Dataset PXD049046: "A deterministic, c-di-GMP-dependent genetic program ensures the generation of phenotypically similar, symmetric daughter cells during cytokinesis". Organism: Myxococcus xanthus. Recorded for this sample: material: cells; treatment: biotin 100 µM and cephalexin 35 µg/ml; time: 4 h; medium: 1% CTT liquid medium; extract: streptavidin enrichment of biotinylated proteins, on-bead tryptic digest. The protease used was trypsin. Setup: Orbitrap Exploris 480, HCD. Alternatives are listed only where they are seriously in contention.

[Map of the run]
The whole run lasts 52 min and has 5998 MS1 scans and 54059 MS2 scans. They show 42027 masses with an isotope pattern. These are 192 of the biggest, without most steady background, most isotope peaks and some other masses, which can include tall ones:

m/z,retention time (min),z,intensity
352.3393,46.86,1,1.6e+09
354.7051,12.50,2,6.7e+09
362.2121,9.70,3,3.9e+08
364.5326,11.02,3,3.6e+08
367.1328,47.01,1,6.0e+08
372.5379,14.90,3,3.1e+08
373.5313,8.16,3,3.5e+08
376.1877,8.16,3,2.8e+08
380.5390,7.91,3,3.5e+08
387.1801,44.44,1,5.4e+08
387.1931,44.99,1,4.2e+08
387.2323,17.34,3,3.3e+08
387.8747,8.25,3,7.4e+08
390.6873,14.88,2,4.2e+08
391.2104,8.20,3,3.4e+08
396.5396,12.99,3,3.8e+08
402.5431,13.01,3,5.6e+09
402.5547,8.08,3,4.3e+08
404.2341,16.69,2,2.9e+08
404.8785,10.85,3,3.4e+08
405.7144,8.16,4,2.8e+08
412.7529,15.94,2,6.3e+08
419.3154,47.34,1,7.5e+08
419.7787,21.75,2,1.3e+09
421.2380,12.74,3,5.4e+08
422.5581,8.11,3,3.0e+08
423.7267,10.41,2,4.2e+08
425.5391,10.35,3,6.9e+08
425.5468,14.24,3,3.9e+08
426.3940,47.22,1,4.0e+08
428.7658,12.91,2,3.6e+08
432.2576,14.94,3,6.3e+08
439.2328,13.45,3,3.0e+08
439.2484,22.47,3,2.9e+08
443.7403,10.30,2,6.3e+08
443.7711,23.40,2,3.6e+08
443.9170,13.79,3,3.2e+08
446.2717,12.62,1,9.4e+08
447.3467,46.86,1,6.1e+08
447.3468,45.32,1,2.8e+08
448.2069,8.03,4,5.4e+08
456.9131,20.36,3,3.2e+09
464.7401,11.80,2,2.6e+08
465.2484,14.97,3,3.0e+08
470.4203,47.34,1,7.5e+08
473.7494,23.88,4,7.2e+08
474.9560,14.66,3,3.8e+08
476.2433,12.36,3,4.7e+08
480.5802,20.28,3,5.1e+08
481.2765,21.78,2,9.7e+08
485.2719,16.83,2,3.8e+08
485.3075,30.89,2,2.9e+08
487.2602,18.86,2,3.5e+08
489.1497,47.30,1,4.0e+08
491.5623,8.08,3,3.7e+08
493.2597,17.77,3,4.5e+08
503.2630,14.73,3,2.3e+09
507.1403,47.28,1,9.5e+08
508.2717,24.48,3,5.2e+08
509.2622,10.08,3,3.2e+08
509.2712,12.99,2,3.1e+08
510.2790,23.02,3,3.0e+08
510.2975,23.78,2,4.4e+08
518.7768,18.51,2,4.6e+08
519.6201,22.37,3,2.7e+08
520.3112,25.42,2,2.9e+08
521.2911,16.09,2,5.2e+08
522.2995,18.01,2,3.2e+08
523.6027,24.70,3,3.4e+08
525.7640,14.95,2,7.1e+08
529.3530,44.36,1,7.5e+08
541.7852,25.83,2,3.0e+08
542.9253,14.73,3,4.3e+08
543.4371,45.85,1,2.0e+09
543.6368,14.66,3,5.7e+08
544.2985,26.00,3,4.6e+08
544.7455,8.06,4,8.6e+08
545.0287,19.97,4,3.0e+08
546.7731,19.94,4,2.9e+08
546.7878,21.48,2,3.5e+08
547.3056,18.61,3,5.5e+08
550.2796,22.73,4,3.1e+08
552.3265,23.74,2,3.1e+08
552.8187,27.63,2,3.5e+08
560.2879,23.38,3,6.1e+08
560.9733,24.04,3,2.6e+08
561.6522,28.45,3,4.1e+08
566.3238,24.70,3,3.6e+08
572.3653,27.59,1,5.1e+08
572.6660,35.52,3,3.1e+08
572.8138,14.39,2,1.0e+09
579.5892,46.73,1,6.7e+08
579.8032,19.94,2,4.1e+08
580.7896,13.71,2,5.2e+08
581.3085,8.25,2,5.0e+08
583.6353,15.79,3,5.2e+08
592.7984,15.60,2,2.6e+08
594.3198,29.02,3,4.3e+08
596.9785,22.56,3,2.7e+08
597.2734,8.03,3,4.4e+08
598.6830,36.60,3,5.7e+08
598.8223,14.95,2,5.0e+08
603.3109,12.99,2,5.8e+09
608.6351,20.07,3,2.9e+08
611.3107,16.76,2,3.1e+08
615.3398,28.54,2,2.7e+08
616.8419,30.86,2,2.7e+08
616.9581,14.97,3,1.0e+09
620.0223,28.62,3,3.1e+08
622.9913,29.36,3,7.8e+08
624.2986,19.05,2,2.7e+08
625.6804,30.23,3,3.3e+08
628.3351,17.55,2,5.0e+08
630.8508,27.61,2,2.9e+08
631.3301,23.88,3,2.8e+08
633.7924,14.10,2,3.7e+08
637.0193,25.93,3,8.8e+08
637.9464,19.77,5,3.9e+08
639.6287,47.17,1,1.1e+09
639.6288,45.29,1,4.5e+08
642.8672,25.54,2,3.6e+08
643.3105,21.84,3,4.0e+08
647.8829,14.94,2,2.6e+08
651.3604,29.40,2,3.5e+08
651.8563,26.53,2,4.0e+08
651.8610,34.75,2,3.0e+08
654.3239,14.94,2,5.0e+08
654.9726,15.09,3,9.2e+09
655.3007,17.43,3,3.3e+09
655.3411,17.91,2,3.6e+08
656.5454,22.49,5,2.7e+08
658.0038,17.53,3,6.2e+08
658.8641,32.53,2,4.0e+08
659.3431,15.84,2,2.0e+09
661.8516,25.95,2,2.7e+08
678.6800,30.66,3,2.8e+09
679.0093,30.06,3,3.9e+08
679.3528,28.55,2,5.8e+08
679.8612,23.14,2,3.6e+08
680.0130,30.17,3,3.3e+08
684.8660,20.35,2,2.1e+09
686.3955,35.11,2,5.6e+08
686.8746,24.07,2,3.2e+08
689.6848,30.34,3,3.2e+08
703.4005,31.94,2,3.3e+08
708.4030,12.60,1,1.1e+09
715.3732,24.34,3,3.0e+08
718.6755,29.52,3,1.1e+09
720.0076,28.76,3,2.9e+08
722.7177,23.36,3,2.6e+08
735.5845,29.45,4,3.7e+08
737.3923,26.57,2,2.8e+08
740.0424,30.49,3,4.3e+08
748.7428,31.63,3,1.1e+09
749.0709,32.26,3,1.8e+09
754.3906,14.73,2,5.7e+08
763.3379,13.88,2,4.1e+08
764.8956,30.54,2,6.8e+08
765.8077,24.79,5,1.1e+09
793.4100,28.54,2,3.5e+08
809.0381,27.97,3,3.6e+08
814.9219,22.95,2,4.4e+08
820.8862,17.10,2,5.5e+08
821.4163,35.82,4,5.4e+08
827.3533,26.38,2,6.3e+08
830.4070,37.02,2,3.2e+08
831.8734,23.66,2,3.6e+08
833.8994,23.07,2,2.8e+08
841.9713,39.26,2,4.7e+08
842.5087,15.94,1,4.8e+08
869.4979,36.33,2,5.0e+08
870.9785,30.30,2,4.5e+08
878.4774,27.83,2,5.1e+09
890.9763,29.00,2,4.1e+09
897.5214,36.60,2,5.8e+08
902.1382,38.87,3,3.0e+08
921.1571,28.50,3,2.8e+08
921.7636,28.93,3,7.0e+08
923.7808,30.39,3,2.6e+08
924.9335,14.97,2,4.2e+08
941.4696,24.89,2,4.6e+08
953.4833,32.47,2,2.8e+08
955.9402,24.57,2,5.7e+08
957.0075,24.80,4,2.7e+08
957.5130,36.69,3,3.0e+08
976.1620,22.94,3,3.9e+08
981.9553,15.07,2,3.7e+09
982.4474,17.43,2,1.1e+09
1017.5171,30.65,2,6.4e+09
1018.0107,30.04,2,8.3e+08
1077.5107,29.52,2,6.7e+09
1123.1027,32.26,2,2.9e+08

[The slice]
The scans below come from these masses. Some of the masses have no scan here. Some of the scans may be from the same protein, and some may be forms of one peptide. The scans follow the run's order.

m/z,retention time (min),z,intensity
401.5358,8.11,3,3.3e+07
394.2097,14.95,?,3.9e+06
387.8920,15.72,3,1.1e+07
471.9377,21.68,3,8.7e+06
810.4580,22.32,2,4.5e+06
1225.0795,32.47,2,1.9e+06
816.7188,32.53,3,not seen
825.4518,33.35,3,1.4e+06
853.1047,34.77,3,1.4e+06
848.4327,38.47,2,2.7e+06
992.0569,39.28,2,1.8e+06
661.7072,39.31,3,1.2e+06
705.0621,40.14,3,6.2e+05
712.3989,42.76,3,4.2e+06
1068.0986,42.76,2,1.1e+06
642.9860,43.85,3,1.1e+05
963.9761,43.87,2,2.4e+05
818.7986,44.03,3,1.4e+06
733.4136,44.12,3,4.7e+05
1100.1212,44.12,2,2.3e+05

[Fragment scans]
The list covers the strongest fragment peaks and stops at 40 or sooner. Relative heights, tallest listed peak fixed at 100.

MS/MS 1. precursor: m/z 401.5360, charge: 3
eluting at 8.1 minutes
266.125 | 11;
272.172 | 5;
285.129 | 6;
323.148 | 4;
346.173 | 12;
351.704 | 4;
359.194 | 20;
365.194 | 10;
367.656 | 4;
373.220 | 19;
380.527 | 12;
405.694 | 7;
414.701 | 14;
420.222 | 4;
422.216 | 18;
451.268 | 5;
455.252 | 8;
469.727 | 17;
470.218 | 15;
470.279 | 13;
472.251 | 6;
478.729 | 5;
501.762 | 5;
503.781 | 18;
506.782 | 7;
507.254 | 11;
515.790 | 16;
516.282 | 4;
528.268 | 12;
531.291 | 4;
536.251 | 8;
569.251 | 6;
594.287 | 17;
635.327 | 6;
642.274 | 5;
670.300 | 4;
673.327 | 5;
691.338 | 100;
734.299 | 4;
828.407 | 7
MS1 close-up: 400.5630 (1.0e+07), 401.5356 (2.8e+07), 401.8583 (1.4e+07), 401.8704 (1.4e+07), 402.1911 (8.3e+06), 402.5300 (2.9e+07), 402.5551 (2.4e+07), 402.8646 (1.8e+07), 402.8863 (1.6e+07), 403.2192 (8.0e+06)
Potential peptides: {"FVQHPSSSSAR": "99%"}
Protein: Non-ribosomal peptide synthetase/polyketide synthase (MXAN_3779, Q1D5W2)
What each peak is: 691.338 -> y7, 594.287 -> y6, 469.727 -> y9-H2O^2, 470.218 -> b9-H2O^2, 414.701 -> y8^2, 346.173 -> y7^2, 528.268 -> y10^2, 266.125 -> int. QH, 507.254 -> y5, 365.194 -> int. VQH, 405.694 -> y8-H2O^2, 828.407 -> y8, 478.729 -> y9^2, 673.327 -> y7-H2O, 420.222 -> y4

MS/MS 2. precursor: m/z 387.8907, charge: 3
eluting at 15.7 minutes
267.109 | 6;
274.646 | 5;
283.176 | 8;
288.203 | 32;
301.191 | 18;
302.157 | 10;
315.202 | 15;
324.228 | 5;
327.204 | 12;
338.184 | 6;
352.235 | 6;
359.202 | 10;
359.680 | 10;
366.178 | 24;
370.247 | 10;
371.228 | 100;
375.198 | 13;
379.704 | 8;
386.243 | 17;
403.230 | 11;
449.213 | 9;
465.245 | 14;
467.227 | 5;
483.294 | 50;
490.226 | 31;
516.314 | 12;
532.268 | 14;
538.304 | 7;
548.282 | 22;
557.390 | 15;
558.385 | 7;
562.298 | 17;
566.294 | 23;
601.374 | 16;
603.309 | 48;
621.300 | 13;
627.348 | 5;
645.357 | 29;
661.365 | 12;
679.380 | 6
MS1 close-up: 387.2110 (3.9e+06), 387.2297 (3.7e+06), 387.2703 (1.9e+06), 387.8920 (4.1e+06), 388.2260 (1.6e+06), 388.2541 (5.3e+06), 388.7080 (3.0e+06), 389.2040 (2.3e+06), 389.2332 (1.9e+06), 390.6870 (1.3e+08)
Potential peptides: {"VEHVTLPAAPK": "99%"}
Protein: Non-ribosomal peptide synthetase/polyketide synthase (MXAN_3779, Q1D5W2)
What each peak is: 483.294 -> y5, 366.178 -> b3, 566.294 -> b5, 548.282 -> b5-H2O, 386.243 -> y4, 315.202 -> y3, 465.245 -> b4, 661.365 -> b6-H2O, 538.304 -> a5, 338.184 -> a3, 679.380 -> b6, 467.227 -> int. EHVT, 274.646 -> b5-H2O^2

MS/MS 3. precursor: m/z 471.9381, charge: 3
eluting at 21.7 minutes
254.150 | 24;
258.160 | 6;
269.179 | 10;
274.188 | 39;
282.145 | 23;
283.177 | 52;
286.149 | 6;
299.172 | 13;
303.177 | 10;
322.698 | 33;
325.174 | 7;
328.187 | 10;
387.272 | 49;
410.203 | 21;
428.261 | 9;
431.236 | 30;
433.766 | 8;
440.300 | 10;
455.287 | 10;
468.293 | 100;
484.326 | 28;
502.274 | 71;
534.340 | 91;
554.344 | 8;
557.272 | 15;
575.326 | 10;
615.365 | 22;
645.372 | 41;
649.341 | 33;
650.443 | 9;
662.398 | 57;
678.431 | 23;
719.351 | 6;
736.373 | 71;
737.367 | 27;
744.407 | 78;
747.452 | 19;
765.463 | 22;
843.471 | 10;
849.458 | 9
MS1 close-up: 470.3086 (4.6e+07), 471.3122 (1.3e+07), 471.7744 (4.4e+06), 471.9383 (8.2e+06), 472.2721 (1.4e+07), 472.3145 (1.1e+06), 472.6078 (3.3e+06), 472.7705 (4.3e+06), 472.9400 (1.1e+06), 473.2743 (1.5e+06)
Potential peptides: {"TRPLPLSFAQQR": "99%"}
Protein: Non-ribosomal peptide synthetase/polyketide synthase (MXAN_3779, Q1D5W2)
What each peak is: 468.293 -> b4, 502.274 -> y4, 736.373 -> y6, 283.177 -> b5^2, 649.341 -> y5, 431.236 -> y3, 678.431 -> b6, 765.463 -> b7, 747.452 -> b7-H2O, 440.300 -> a4, 303.177 -> y2, 849.458 -> y7, 325.174 -> y5^2, 719.351 -> y6-NH3, 286.149 -> y2-NH3
Further peaks fit a co-eluting peptide: VVEMPLVR/2 at m/z 471.78, with 274.188 -> y2, 328.187 -> b3, 387.272 -> y3, 484.326 -> y4, 615.365 -> y5, 744.407 -> y6, 843.471 -> y7

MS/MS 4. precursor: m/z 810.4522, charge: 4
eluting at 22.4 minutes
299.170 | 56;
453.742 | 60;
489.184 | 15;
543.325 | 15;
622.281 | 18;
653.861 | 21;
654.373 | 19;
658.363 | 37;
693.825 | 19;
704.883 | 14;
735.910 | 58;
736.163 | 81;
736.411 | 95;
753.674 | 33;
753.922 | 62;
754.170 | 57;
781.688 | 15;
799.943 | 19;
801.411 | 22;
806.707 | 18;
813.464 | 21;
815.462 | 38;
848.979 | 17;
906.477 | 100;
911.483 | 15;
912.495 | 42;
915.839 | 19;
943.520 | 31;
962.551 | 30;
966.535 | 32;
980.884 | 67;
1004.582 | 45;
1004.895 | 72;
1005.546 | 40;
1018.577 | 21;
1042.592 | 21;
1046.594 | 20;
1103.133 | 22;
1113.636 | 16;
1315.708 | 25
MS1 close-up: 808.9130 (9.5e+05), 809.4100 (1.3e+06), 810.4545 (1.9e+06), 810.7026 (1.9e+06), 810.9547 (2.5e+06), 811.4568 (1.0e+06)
Potential peptides: {"VQAPVAAQKPK(+226.08)PKAPSVPALQPEHSAIPR": "15%", "VQAPVAAQK(+226.08)PKPKAPSVPALQPEHSAIPR": "10%", "VQAPVAAQKPKPK(+226.08)APSVPALQPEHSAIPR": "10%", "none of these": "65%"}
Protein: Non-ribosomal peptide synthetase/polyketide synthase (MXAN_3779, Q1D5W2), if the peptide is right
What each peak is (best match): 906.477 -> y8, 736.411 -> y26^4+2i, 736.163 -> y26^4+i, 980.884 -> y26^3, 753.922 -> y27^4+i, 453.742 -> y8^2, 735.910 -> y26^4, 754.170 -> y27^4+2i, 299.170 -> b3, 658.363 -> y12^2, 753.674 -> y27^4, 962.551 -> b17^2, 1315.708 -> y12, 1103.133 -> b20^2, 1046.594 -> b19^2, 799.943 -> y15^2, 543.325 -> y5

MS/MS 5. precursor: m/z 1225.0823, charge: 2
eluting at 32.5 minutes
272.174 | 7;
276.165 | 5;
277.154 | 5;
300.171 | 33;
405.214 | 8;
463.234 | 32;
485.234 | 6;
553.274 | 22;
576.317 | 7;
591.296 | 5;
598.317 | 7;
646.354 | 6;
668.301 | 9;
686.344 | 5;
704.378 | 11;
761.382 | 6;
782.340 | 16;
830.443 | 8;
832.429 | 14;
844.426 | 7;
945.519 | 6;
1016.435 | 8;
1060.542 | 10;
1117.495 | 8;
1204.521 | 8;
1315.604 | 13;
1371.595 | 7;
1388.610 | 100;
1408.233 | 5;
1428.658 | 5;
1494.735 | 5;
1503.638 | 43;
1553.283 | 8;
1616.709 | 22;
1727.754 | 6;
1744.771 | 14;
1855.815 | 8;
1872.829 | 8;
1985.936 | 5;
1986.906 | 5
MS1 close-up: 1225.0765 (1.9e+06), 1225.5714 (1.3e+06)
Potential peptides: {"LWYLQQLDPSSTAYNN(+0.98)GSSFR with an M+1 precursor": "90%"}
Protein: Non-ribosomal peptide synthetase/polyketide synthase (MXAN_3779, Q1D5W2)
What each peak is: 1388.610 -> y13, 1503.638 -> y14, 300.171 -> b2, 463.234 -> b3, 553.274 -> y5, 1616.709 -> y15, 782.340 -> y7, 832.429 -> b6, 1744.771 -> y16, 704.378 -> b5, 1060.542 -> b8, 668.301 -> y6, 1016.435 -> y9, 405.214 -> int. YLQ, 1872.829 -> y17, 1204.521 -> y11, 1855.815 -> y17-NH3, 1117.495 -> y10, 576.317 -> b4, 1371.595 -> y13-NH3, 272.174 -> a2, 945.519 -> b7, 1727.754 -> y16-NH3, 485.234 -> int. QQLD, 1985.936 -> y18, 277.154 -> int. YL, 591.296 -> int. WYLQ

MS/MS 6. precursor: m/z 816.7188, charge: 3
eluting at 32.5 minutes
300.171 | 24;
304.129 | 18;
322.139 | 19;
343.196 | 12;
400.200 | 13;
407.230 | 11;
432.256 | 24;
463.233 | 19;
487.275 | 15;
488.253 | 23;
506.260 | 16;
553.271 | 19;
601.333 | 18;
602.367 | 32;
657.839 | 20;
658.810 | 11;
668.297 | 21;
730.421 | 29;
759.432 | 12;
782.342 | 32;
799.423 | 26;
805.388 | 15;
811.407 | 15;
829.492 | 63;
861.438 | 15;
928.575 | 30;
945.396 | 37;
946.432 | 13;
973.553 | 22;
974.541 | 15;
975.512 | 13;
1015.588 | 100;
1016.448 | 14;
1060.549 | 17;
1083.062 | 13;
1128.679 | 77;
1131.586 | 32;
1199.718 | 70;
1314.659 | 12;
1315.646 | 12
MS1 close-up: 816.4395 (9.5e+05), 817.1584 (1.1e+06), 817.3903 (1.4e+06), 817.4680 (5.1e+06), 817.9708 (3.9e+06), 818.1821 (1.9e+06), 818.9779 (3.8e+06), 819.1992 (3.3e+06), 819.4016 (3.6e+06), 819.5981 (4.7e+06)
Potential peptides: {"LWYLQQLDPSSTAYNN(+0.98)GSSFR": "90%"}
Protein: Non-ribosomal peptide synthetase/polyketide synthase (MXAN_3779, Q1D5W2)
What each peak is: 945.396 -> y8, 782.342 -> y7, 300.171 -> b2, 668.297 -> y6, 463.233 -> b3, 553.271 -> y5, 1060.549 -> b8, 1016.448 -> y9

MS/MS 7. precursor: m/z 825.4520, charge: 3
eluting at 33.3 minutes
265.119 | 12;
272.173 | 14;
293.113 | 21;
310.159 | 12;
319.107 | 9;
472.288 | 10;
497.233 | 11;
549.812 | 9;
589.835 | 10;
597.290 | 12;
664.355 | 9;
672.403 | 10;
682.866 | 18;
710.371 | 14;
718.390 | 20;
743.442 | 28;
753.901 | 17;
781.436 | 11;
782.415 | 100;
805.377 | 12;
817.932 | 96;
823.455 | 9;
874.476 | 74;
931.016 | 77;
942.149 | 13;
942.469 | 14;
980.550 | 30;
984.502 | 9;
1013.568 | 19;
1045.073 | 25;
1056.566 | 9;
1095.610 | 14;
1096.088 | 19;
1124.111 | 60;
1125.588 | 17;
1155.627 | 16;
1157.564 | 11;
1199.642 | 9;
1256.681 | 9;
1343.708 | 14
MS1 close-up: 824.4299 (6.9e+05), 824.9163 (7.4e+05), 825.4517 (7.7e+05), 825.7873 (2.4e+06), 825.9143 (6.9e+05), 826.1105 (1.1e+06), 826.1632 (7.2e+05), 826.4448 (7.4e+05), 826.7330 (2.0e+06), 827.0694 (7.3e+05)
Potential peptides: {"NLGTEVLLAGAAGEGGLLPRPPSER": "99%"}
Protein: Non-ribosomal peptide synthetase/polyketide synthase (MXAN_3779, Q1D5W2)
What each peak is: 782.415 -> y16^2, 817.932 -> y17^2, 931.016 -> y19^2, 874.476 -> y18^2, 1124.111 -> y23^2, 980.550 -> y20^2, 1045.073 -> y21^2, 718.390 -> y14^2, 682.866 -> y13^2, 753.901 -> y15^2, 710.371 -> b7-NH3, 597.290 -> b6-NH3, 497.233 -> b5-H2O, 589.835 -> y11^2, 823.455 -> b8-NH3

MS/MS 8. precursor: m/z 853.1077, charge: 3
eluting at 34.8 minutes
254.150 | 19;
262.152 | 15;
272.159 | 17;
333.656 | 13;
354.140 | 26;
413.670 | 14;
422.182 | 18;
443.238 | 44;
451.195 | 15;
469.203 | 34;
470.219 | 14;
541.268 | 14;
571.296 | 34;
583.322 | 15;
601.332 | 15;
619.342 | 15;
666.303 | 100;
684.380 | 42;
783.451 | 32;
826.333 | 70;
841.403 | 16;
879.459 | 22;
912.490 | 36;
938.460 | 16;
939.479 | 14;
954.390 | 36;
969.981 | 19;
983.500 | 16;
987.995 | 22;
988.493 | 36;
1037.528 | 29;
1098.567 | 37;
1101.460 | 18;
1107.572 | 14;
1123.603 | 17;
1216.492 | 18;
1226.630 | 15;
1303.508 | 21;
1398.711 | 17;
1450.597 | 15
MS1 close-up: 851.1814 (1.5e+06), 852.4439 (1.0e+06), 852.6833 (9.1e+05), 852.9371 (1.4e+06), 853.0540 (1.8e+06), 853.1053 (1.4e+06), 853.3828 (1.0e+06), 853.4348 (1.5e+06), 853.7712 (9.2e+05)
Potential peptides: {"GLTVTFPSEQVTAQWEVLQGGGPR": "90%"}
Protein: Non-ribosomal peptide synthetase/polyketide synthase (MXAN_3779, Q1D5W2)
What each peak is: 443.238 -> y5, 684.380 -> y7, 1098.567 -> y10, 912.490 -> y9, 571.296 -> y6, 783.451 -> y8, 969.981 -> y18^2, 254.150 -> b3-H2O, 1398.711 -> y13, 272.159 -> b3, 601.332 -> b6-H2O, 619.342 -> b6, 1226.630 -> y11, 541.268 -> y10-NH3^2
Further peaks fit a co-eluting peptide: GGPEGAPVTIVEFSDFQC(+57.02)PFC(+57.02)SR/3 at m/z 853.05, with 262.152 -> y2, 422.182 -> y3, 469.203 -> b6, 666.303 -> y5, 826.333 -> y6, 879.459 -> b10, 954.390 -> y7, 1101.460 -> y8, 1107.572 -> b12, 1216.492 -> y9, 1450.597 -> y11

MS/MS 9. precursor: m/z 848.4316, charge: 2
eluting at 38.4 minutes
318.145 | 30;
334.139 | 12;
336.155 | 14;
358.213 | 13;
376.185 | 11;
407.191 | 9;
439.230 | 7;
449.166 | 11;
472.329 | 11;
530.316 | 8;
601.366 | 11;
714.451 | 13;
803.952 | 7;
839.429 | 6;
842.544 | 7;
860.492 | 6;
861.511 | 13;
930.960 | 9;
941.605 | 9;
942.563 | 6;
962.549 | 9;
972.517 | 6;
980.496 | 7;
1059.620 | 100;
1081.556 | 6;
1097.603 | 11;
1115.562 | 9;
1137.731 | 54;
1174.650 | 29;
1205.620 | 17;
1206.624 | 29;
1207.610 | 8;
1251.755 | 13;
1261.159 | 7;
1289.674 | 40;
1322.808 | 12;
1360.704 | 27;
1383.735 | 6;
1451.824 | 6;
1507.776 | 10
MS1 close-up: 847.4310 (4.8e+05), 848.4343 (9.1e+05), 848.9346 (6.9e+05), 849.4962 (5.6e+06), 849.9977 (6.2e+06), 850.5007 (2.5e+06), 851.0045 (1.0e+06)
Potential peptides: {"TSFADDPTFLELLAR": "99%"}
Protein: Non-ribosomal peptide synthetase/polyketide synthase (MXAN_3779, Q1D5W2)
What each peak is: 1059.620 -> y9, 1289.674 -> y11, 318.145 -> b3-H2O, 1174.650 -> y10, 1360.704 -> y12, 336.155 -> b3, 861.511 -> y7, 714.451 -> y6, 334.139 -> int. FAD, 449.166 -> int. FADD, 601.366 -> y5, 472.329 -> y4, 1507.776 -> y13, 407.191 -> b4, 530.316 -> y9^2, 839.429 -> precursor-H2O^2

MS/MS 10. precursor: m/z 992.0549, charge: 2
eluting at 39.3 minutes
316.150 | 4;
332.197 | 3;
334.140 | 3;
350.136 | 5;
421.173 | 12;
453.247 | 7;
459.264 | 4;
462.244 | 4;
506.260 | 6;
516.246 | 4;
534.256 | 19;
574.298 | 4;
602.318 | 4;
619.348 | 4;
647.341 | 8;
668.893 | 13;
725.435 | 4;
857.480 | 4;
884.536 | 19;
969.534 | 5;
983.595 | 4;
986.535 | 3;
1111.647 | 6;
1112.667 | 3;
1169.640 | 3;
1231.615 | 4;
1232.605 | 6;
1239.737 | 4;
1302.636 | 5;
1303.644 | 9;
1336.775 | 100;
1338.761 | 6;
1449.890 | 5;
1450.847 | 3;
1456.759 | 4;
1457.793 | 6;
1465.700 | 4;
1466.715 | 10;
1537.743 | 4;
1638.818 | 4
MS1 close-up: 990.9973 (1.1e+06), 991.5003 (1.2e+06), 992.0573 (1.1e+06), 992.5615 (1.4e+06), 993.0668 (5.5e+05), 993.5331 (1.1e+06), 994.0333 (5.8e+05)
Potential peptides: {"LSDFALPGAQVPVLITWR": "90%"}
Protein: Non-ribosomal peptide synthetase/polyketide synthase (MXAN_3779, Q1D5W2)
What each peak is: 1336.775 -> y12, 534.256 -> b5, 884.536 -> y7, 668.893 -> y12^2, 421.173 -> int. SDFA, 647.341 -> b6, 453.247 -> int. PGAQV, 1111.647 -> y9, 506.260 -> a5, 350.136 -> int. SDF, 1239.737 -> y11, 725.435 -> y13^2, 462.244 -> y3, 983.595 -> y8, 619.348 -> a6, 316.150 -> b3, 516.246 -> b5-H2O, 334.140 -> int. DFA, 332.197 -> int. FAL
Further peaks fit a co-eluting peptide: MLVTAYADMQAVIDAVNR/2 at m/z 991.00, with 459.264 -> y4, 574.298 -> y5, 857.480 -> y8, 1231.615 -> y11

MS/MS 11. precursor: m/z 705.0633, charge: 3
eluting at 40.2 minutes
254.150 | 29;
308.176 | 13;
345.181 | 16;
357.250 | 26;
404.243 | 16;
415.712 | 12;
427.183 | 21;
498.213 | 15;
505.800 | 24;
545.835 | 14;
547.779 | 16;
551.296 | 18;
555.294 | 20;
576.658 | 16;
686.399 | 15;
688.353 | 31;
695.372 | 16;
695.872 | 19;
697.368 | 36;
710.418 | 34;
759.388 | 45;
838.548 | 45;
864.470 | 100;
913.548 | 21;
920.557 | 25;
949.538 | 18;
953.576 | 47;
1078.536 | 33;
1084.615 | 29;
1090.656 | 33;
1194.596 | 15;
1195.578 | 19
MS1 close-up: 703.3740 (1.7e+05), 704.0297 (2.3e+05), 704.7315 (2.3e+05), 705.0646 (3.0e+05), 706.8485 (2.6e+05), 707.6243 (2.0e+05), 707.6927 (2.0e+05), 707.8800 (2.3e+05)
Potential peptides: {"TRPELLPLIGYVAHSAAFR with an M+2 precursor": "90%"}
Protein: Non-ribosomal peptide synthetase/polyketide synthase (MXAN_3779, Q1D5W2)
What each peak is: 759.388 -> y7, 710.418 -> b6, 1090.656 -> b10, 1078.536 -> y10, 688.353 -> y6, 920.557 -> b8, 551.296 -> y5, 404.243 -> b7^2, 545.835 -> b10^2

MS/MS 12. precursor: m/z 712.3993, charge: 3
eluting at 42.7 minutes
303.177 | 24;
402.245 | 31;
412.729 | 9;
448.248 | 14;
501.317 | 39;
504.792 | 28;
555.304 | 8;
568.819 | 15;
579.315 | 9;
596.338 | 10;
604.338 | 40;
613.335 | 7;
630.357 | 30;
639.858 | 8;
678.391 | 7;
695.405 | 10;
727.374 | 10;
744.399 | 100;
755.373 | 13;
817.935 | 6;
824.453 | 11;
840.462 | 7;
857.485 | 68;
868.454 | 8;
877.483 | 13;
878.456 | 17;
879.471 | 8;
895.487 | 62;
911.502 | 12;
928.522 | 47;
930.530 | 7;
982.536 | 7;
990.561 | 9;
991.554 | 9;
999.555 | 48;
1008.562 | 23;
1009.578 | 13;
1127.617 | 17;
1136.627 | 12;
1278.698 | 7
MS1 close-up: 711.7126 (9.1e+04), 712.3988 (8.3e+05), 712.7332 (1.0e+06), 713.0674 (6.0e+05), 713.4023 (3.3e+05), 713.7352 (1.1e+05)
Potential peptides: {"LTGPLNVEALQAALNEVVQR": "99%"}
Protein: Non-ribosomal peptide synthetase/polyketide synthase (MXAN_3779, Q1D5W2)
What each peak is: 744.399 -> y6, 857.485 -> y7, 895.487 -> b9, 999.555 -> y9, 928.522 -> y8, 501.317 -> y4, 402.245 -> y3, 630.357 -> y5, 303.177 -> y2, 1008.562 -> b10, 1127.617 -> y10, 878.456 -> b9-NH3, 877.483 -> b9-H2O, 911.502 -> y8-NH3, 1136.627 -> b11, 824.453 -> b8, 596.338 -> b6, 695.405 -> b7, 727.374 -> y6-NH3, 991.554 -> b10-NH3, 990.561 -> b10-H2O, 579.315 -> b6-NH3, 555.304 -> y10-H2O^2, 982.536 -> y9-NH3, 613.335 -> y5-NH3, 840.462 -> y7-NH3, 678.391 -> b7-NH3, 1278.698 -> b13

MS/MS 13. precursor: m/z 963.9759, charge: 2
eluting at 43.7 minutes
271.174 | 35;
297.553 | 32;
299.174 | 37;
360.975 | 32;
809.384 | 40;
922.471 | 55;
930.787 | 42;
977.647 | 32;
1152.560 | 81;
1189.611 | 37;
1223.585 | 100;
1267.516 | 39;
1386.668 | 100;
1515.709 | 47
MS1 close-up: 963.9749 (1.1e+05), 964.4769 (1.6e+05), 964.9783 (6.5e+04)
Potential peptides: {"IGGALEYATELFDEATAR": "90%"}
Protein: Non-ribosomal peptide synthetase/polyketide synthase (MXAN_3779, Q1D5W2)
What each peak is: 1386.668 -> y12, 1152.560 -> y10, 922.471 -> y8, 1515.709 -> y13, 809.384 -> y7, 299.174 -> b4

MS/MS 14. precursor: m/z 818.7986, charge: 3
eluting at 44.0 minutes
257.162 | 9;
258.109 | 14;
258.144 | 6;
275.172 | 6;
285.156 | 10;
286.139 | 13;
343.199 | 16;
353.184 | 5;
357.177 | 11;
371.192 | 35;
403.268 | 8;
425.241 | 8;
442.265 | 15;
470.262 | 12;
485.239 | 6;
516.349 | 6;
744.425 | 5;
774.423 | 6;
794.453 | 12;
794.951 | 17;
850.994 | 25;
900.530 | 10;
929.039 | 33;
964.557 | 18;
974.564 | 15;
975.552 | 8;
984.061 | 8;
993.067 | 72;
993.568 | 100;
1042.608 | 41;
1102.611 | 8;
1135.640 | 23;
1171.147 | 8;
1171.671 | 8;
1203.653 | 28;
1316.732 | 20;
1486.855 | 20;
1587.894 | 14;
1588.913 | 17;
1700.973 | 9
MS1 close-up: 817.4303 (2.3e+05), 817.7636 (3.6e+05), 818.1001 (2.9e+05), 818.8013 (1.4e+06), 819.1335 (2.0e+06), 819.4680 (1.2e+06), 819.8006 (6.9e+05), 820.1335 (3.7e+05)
Potential peptides: {"LAGEVGAGVLTGLLTQSLEELKQK": "99%"}
Protein: Non-ribosomal peptide synthetase/polyketide synthase (MXAN_3779, Q1D5W2)
What each peak is: 993.568 -> y19^2+i, 993.067 -> y19^2, 1042.608 -> y20^2, 371.192 -> b4, 929.039 -> y17^2, 1203.653 -> y10, 850.994 -> y15^2, 1135.640 -> y22^2, 1316.732 -> y11, 1486.855 -> y13, 964.557 -> y18^2, 794.951 -> y14^2+i, 343.199 -> a4, 442.265 -> a5, 974.564 -> y8, 258.109 -> int. AGE, 1587.894 -> y14, 286.139 -> int. GEV, 794.453 -> y14^2, 470.262 -> b5, 357.177 -> int. AGEV, 900.530 -> y16^2, 285.156 -> int. VGAG, 1700.973 -> y15, 257.162 -> y2-H2O, 1102.611 -> y9, 984.061 -> y19-H2O^2, 403.268 -> y3, 1171.147 -> y23^2, 258.144 -> y2-NH3, 275.172 -> y2, 516.349 -> y4, 353.184 -> b4-H2O

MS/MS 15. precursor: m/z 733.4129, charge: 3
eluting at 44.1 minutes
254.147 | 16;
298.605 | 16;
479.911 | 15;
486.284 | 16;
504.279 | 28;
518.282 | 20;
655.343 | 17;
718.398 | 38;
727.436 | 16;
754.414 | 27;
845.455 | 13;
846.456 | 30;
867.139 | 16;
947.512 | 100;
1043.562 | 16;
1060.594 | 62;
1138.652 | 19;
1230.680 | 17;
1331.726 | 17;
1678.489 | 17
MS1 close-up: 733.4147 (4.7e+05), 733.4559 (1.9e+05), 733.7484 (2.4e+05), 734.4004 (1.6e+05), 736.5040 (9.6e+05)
Relative to scan 14, this peptide measures about 256.16 Da lighter. Shifted by that mass: scan 14's y8 to 718.398 (y6 here), y9 to 846.456 (y7 here), y10 to 947.512 (y8 here), y11 to 1060.594 (y9 here), y13 to 1230.680 (y11 here).
Potential peptides: {"LAGEVGAGVLTGLLTQSLEELK": "90%"}
Protein: Non-ribosomal peptide synthetase/polyketide synthase (MXAN_3779, Q1D5W2)
What each peak is: 947.512 -> y8, 1060.594 -> y9, 718.398 -> y6, 846.456 -> y7, 754.414 -> b9, 518.282 -> y4, 1138.652 -> b13, 1230.680 -> y11, 655.343 -> b8, 1331.726 -> y12, 1043.562 -> y9-NH3

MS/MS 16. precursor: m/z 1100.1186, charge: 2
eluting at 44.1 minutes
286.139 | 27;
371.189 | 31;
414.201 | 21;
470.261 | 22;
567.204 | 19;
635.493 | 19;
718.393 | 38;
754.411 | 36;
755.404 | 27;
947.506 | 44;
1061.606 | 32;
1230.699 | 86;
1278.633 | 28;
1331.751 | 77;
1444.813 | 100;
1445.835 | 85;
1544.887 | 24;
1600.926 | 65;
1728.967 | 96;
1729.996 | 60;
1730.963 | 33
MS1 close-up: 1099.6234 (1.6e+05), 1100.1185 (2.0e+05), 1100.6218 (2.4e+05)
Potential peptides: {"LAGEVGAGVLTGLLTQSLEELK with an M+1 precursor": "90%"}
Protein: Non-ribosomal peptide synthetase/polyketide synthase (MXAN_3779, Q1D5W2)
What each peak is: 1444.813 -> y13, 1728.967 -> y17, 1230.699 -> y11, 1331.751 -> y12, 1600.926 -> y15, 947.506 -> y8, 718.393 -> y6, 754.411 -> b9, 371.189 -> b4, 286.139 -> int. GEV, 470.261 -> b5

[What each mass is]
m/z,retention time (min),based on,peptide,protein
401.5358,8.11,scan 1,FVQHPSSSSAR,Non-ribosomal peptide synthetase/polyketide synthase (Q1D5W2)
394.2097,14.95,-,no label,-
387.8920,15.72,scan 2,VEHVTLPAAPK,Non-ribosomal peptide synthetase/polyketide synthase (Q1D5W2)
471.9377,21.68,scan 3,TRPLPLSFAQQR,Non-ribosomal peptide synthetase/polyketide synthase (Q1D5W2)
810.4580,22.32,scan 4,VQAPVAAQKPK(+226.08)PKAPSVPALQPEHSAIPR (only a guess),"Non-ribosomal peptide synthetase/polyketide synthase (Q1D5W2), if the peptide is right"
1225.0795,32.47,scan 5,LWYLQQLDPSSTAYNN(+0.98)GSSFR with an M+1 precursor,Non-ribosomal peptide synthetase/polyketide synthase (Q1D5W2)
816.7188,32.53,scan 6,LWYLQQLDPSSTAYNN(+0.98)GSSFR,Non-ribosomal peptide synthetase/polyketide synthase (Q1D5W2)
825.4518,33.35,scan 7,NLGTEVLLAGAAGEGGLLPRPPSER,Non-ribosomal peptide synthetase/polyketide synthase (Q1D5W2)
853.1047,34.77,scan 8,GLTVTFPSEQVTAQWEVLQGGGPR,Non-ribosomal peptide synthetase/polyketide synthase (Q1D5W2)
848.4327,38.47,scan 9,TSFADDPTFLELLAR,Non-ribosomal peptide synthetase/polyketide synthase (Q1D5W2)
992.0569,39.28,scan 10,LSDFALPGAQVPVLITWR,Non-ribosomal peptide synthetase/polyketide synthase (Q1D5W2)
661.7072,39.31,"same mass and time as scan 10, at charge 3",LSDFALPGAQVPVLITWR,Non-ribosomal peptide synthetase/polyketide synthase (Q1D5W2)
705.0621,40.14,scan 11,TRPELLPLIGYVAHSAAFR with an M+2 precursor,Non-ribosomal peptide synthetase/polyketide synthase (Q1D5W2)
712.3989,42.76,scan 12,LTGPLNVEALQAALNEVVQR,Non-ribosomal peptide synthetase/polyketide synthase (Q1D5W2)
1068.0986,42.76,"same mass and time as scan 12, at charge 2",LTGPLNVEALQAALNEVVQR,Non-ribosomal peptide synthetase/polyketide synthase (Q1D5W2)
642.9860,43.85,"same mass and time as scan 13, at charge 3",IGGALEYATELFDEATAR,Non-ribosomal peptide synthetase/polyketide synthase (Q1D5W2)
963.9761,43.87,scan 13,IGGALEYATELFDEATAR,Non-ribosomal peptide synthetase/polyketide synthase (Q1D5W2)
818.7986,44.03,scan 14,LAGEVGAGVLTGLLTQSLEELKQK,Non-ribosomal peptide synthetase/polyketide synthase (Q1D5W2)
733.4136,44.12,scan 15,LAGEVGAGVLTGLLTQSLEELK,Non-ribosomal peptide synthetase/polyketide synthase (Q1D5W2)
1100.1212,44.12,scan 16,LAGEVGAGVLTGLLTQSLEELK with an M+1 precursor,Non-ribosomal peptide synthetase/polyketide synthase (Q1D5W2)

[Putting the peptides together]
- Scans 1, 2, 3, 5, 6, 7, 8, 9, 10, 11, 12, 13, 14, 15 and 16: 13 peptides of Non-ribosomal peptide synthetase/polyketide synthase (MXAN_3779, Q1D5W2). These scans cover residues 7728-7761, 7850-7867, 8000-8017, 8115-8138, 8323-8346, 8562-8586, 8633-8643, 8659-8669 and 8702-8754 of its 14274 residues. Scan 4 may belong here too.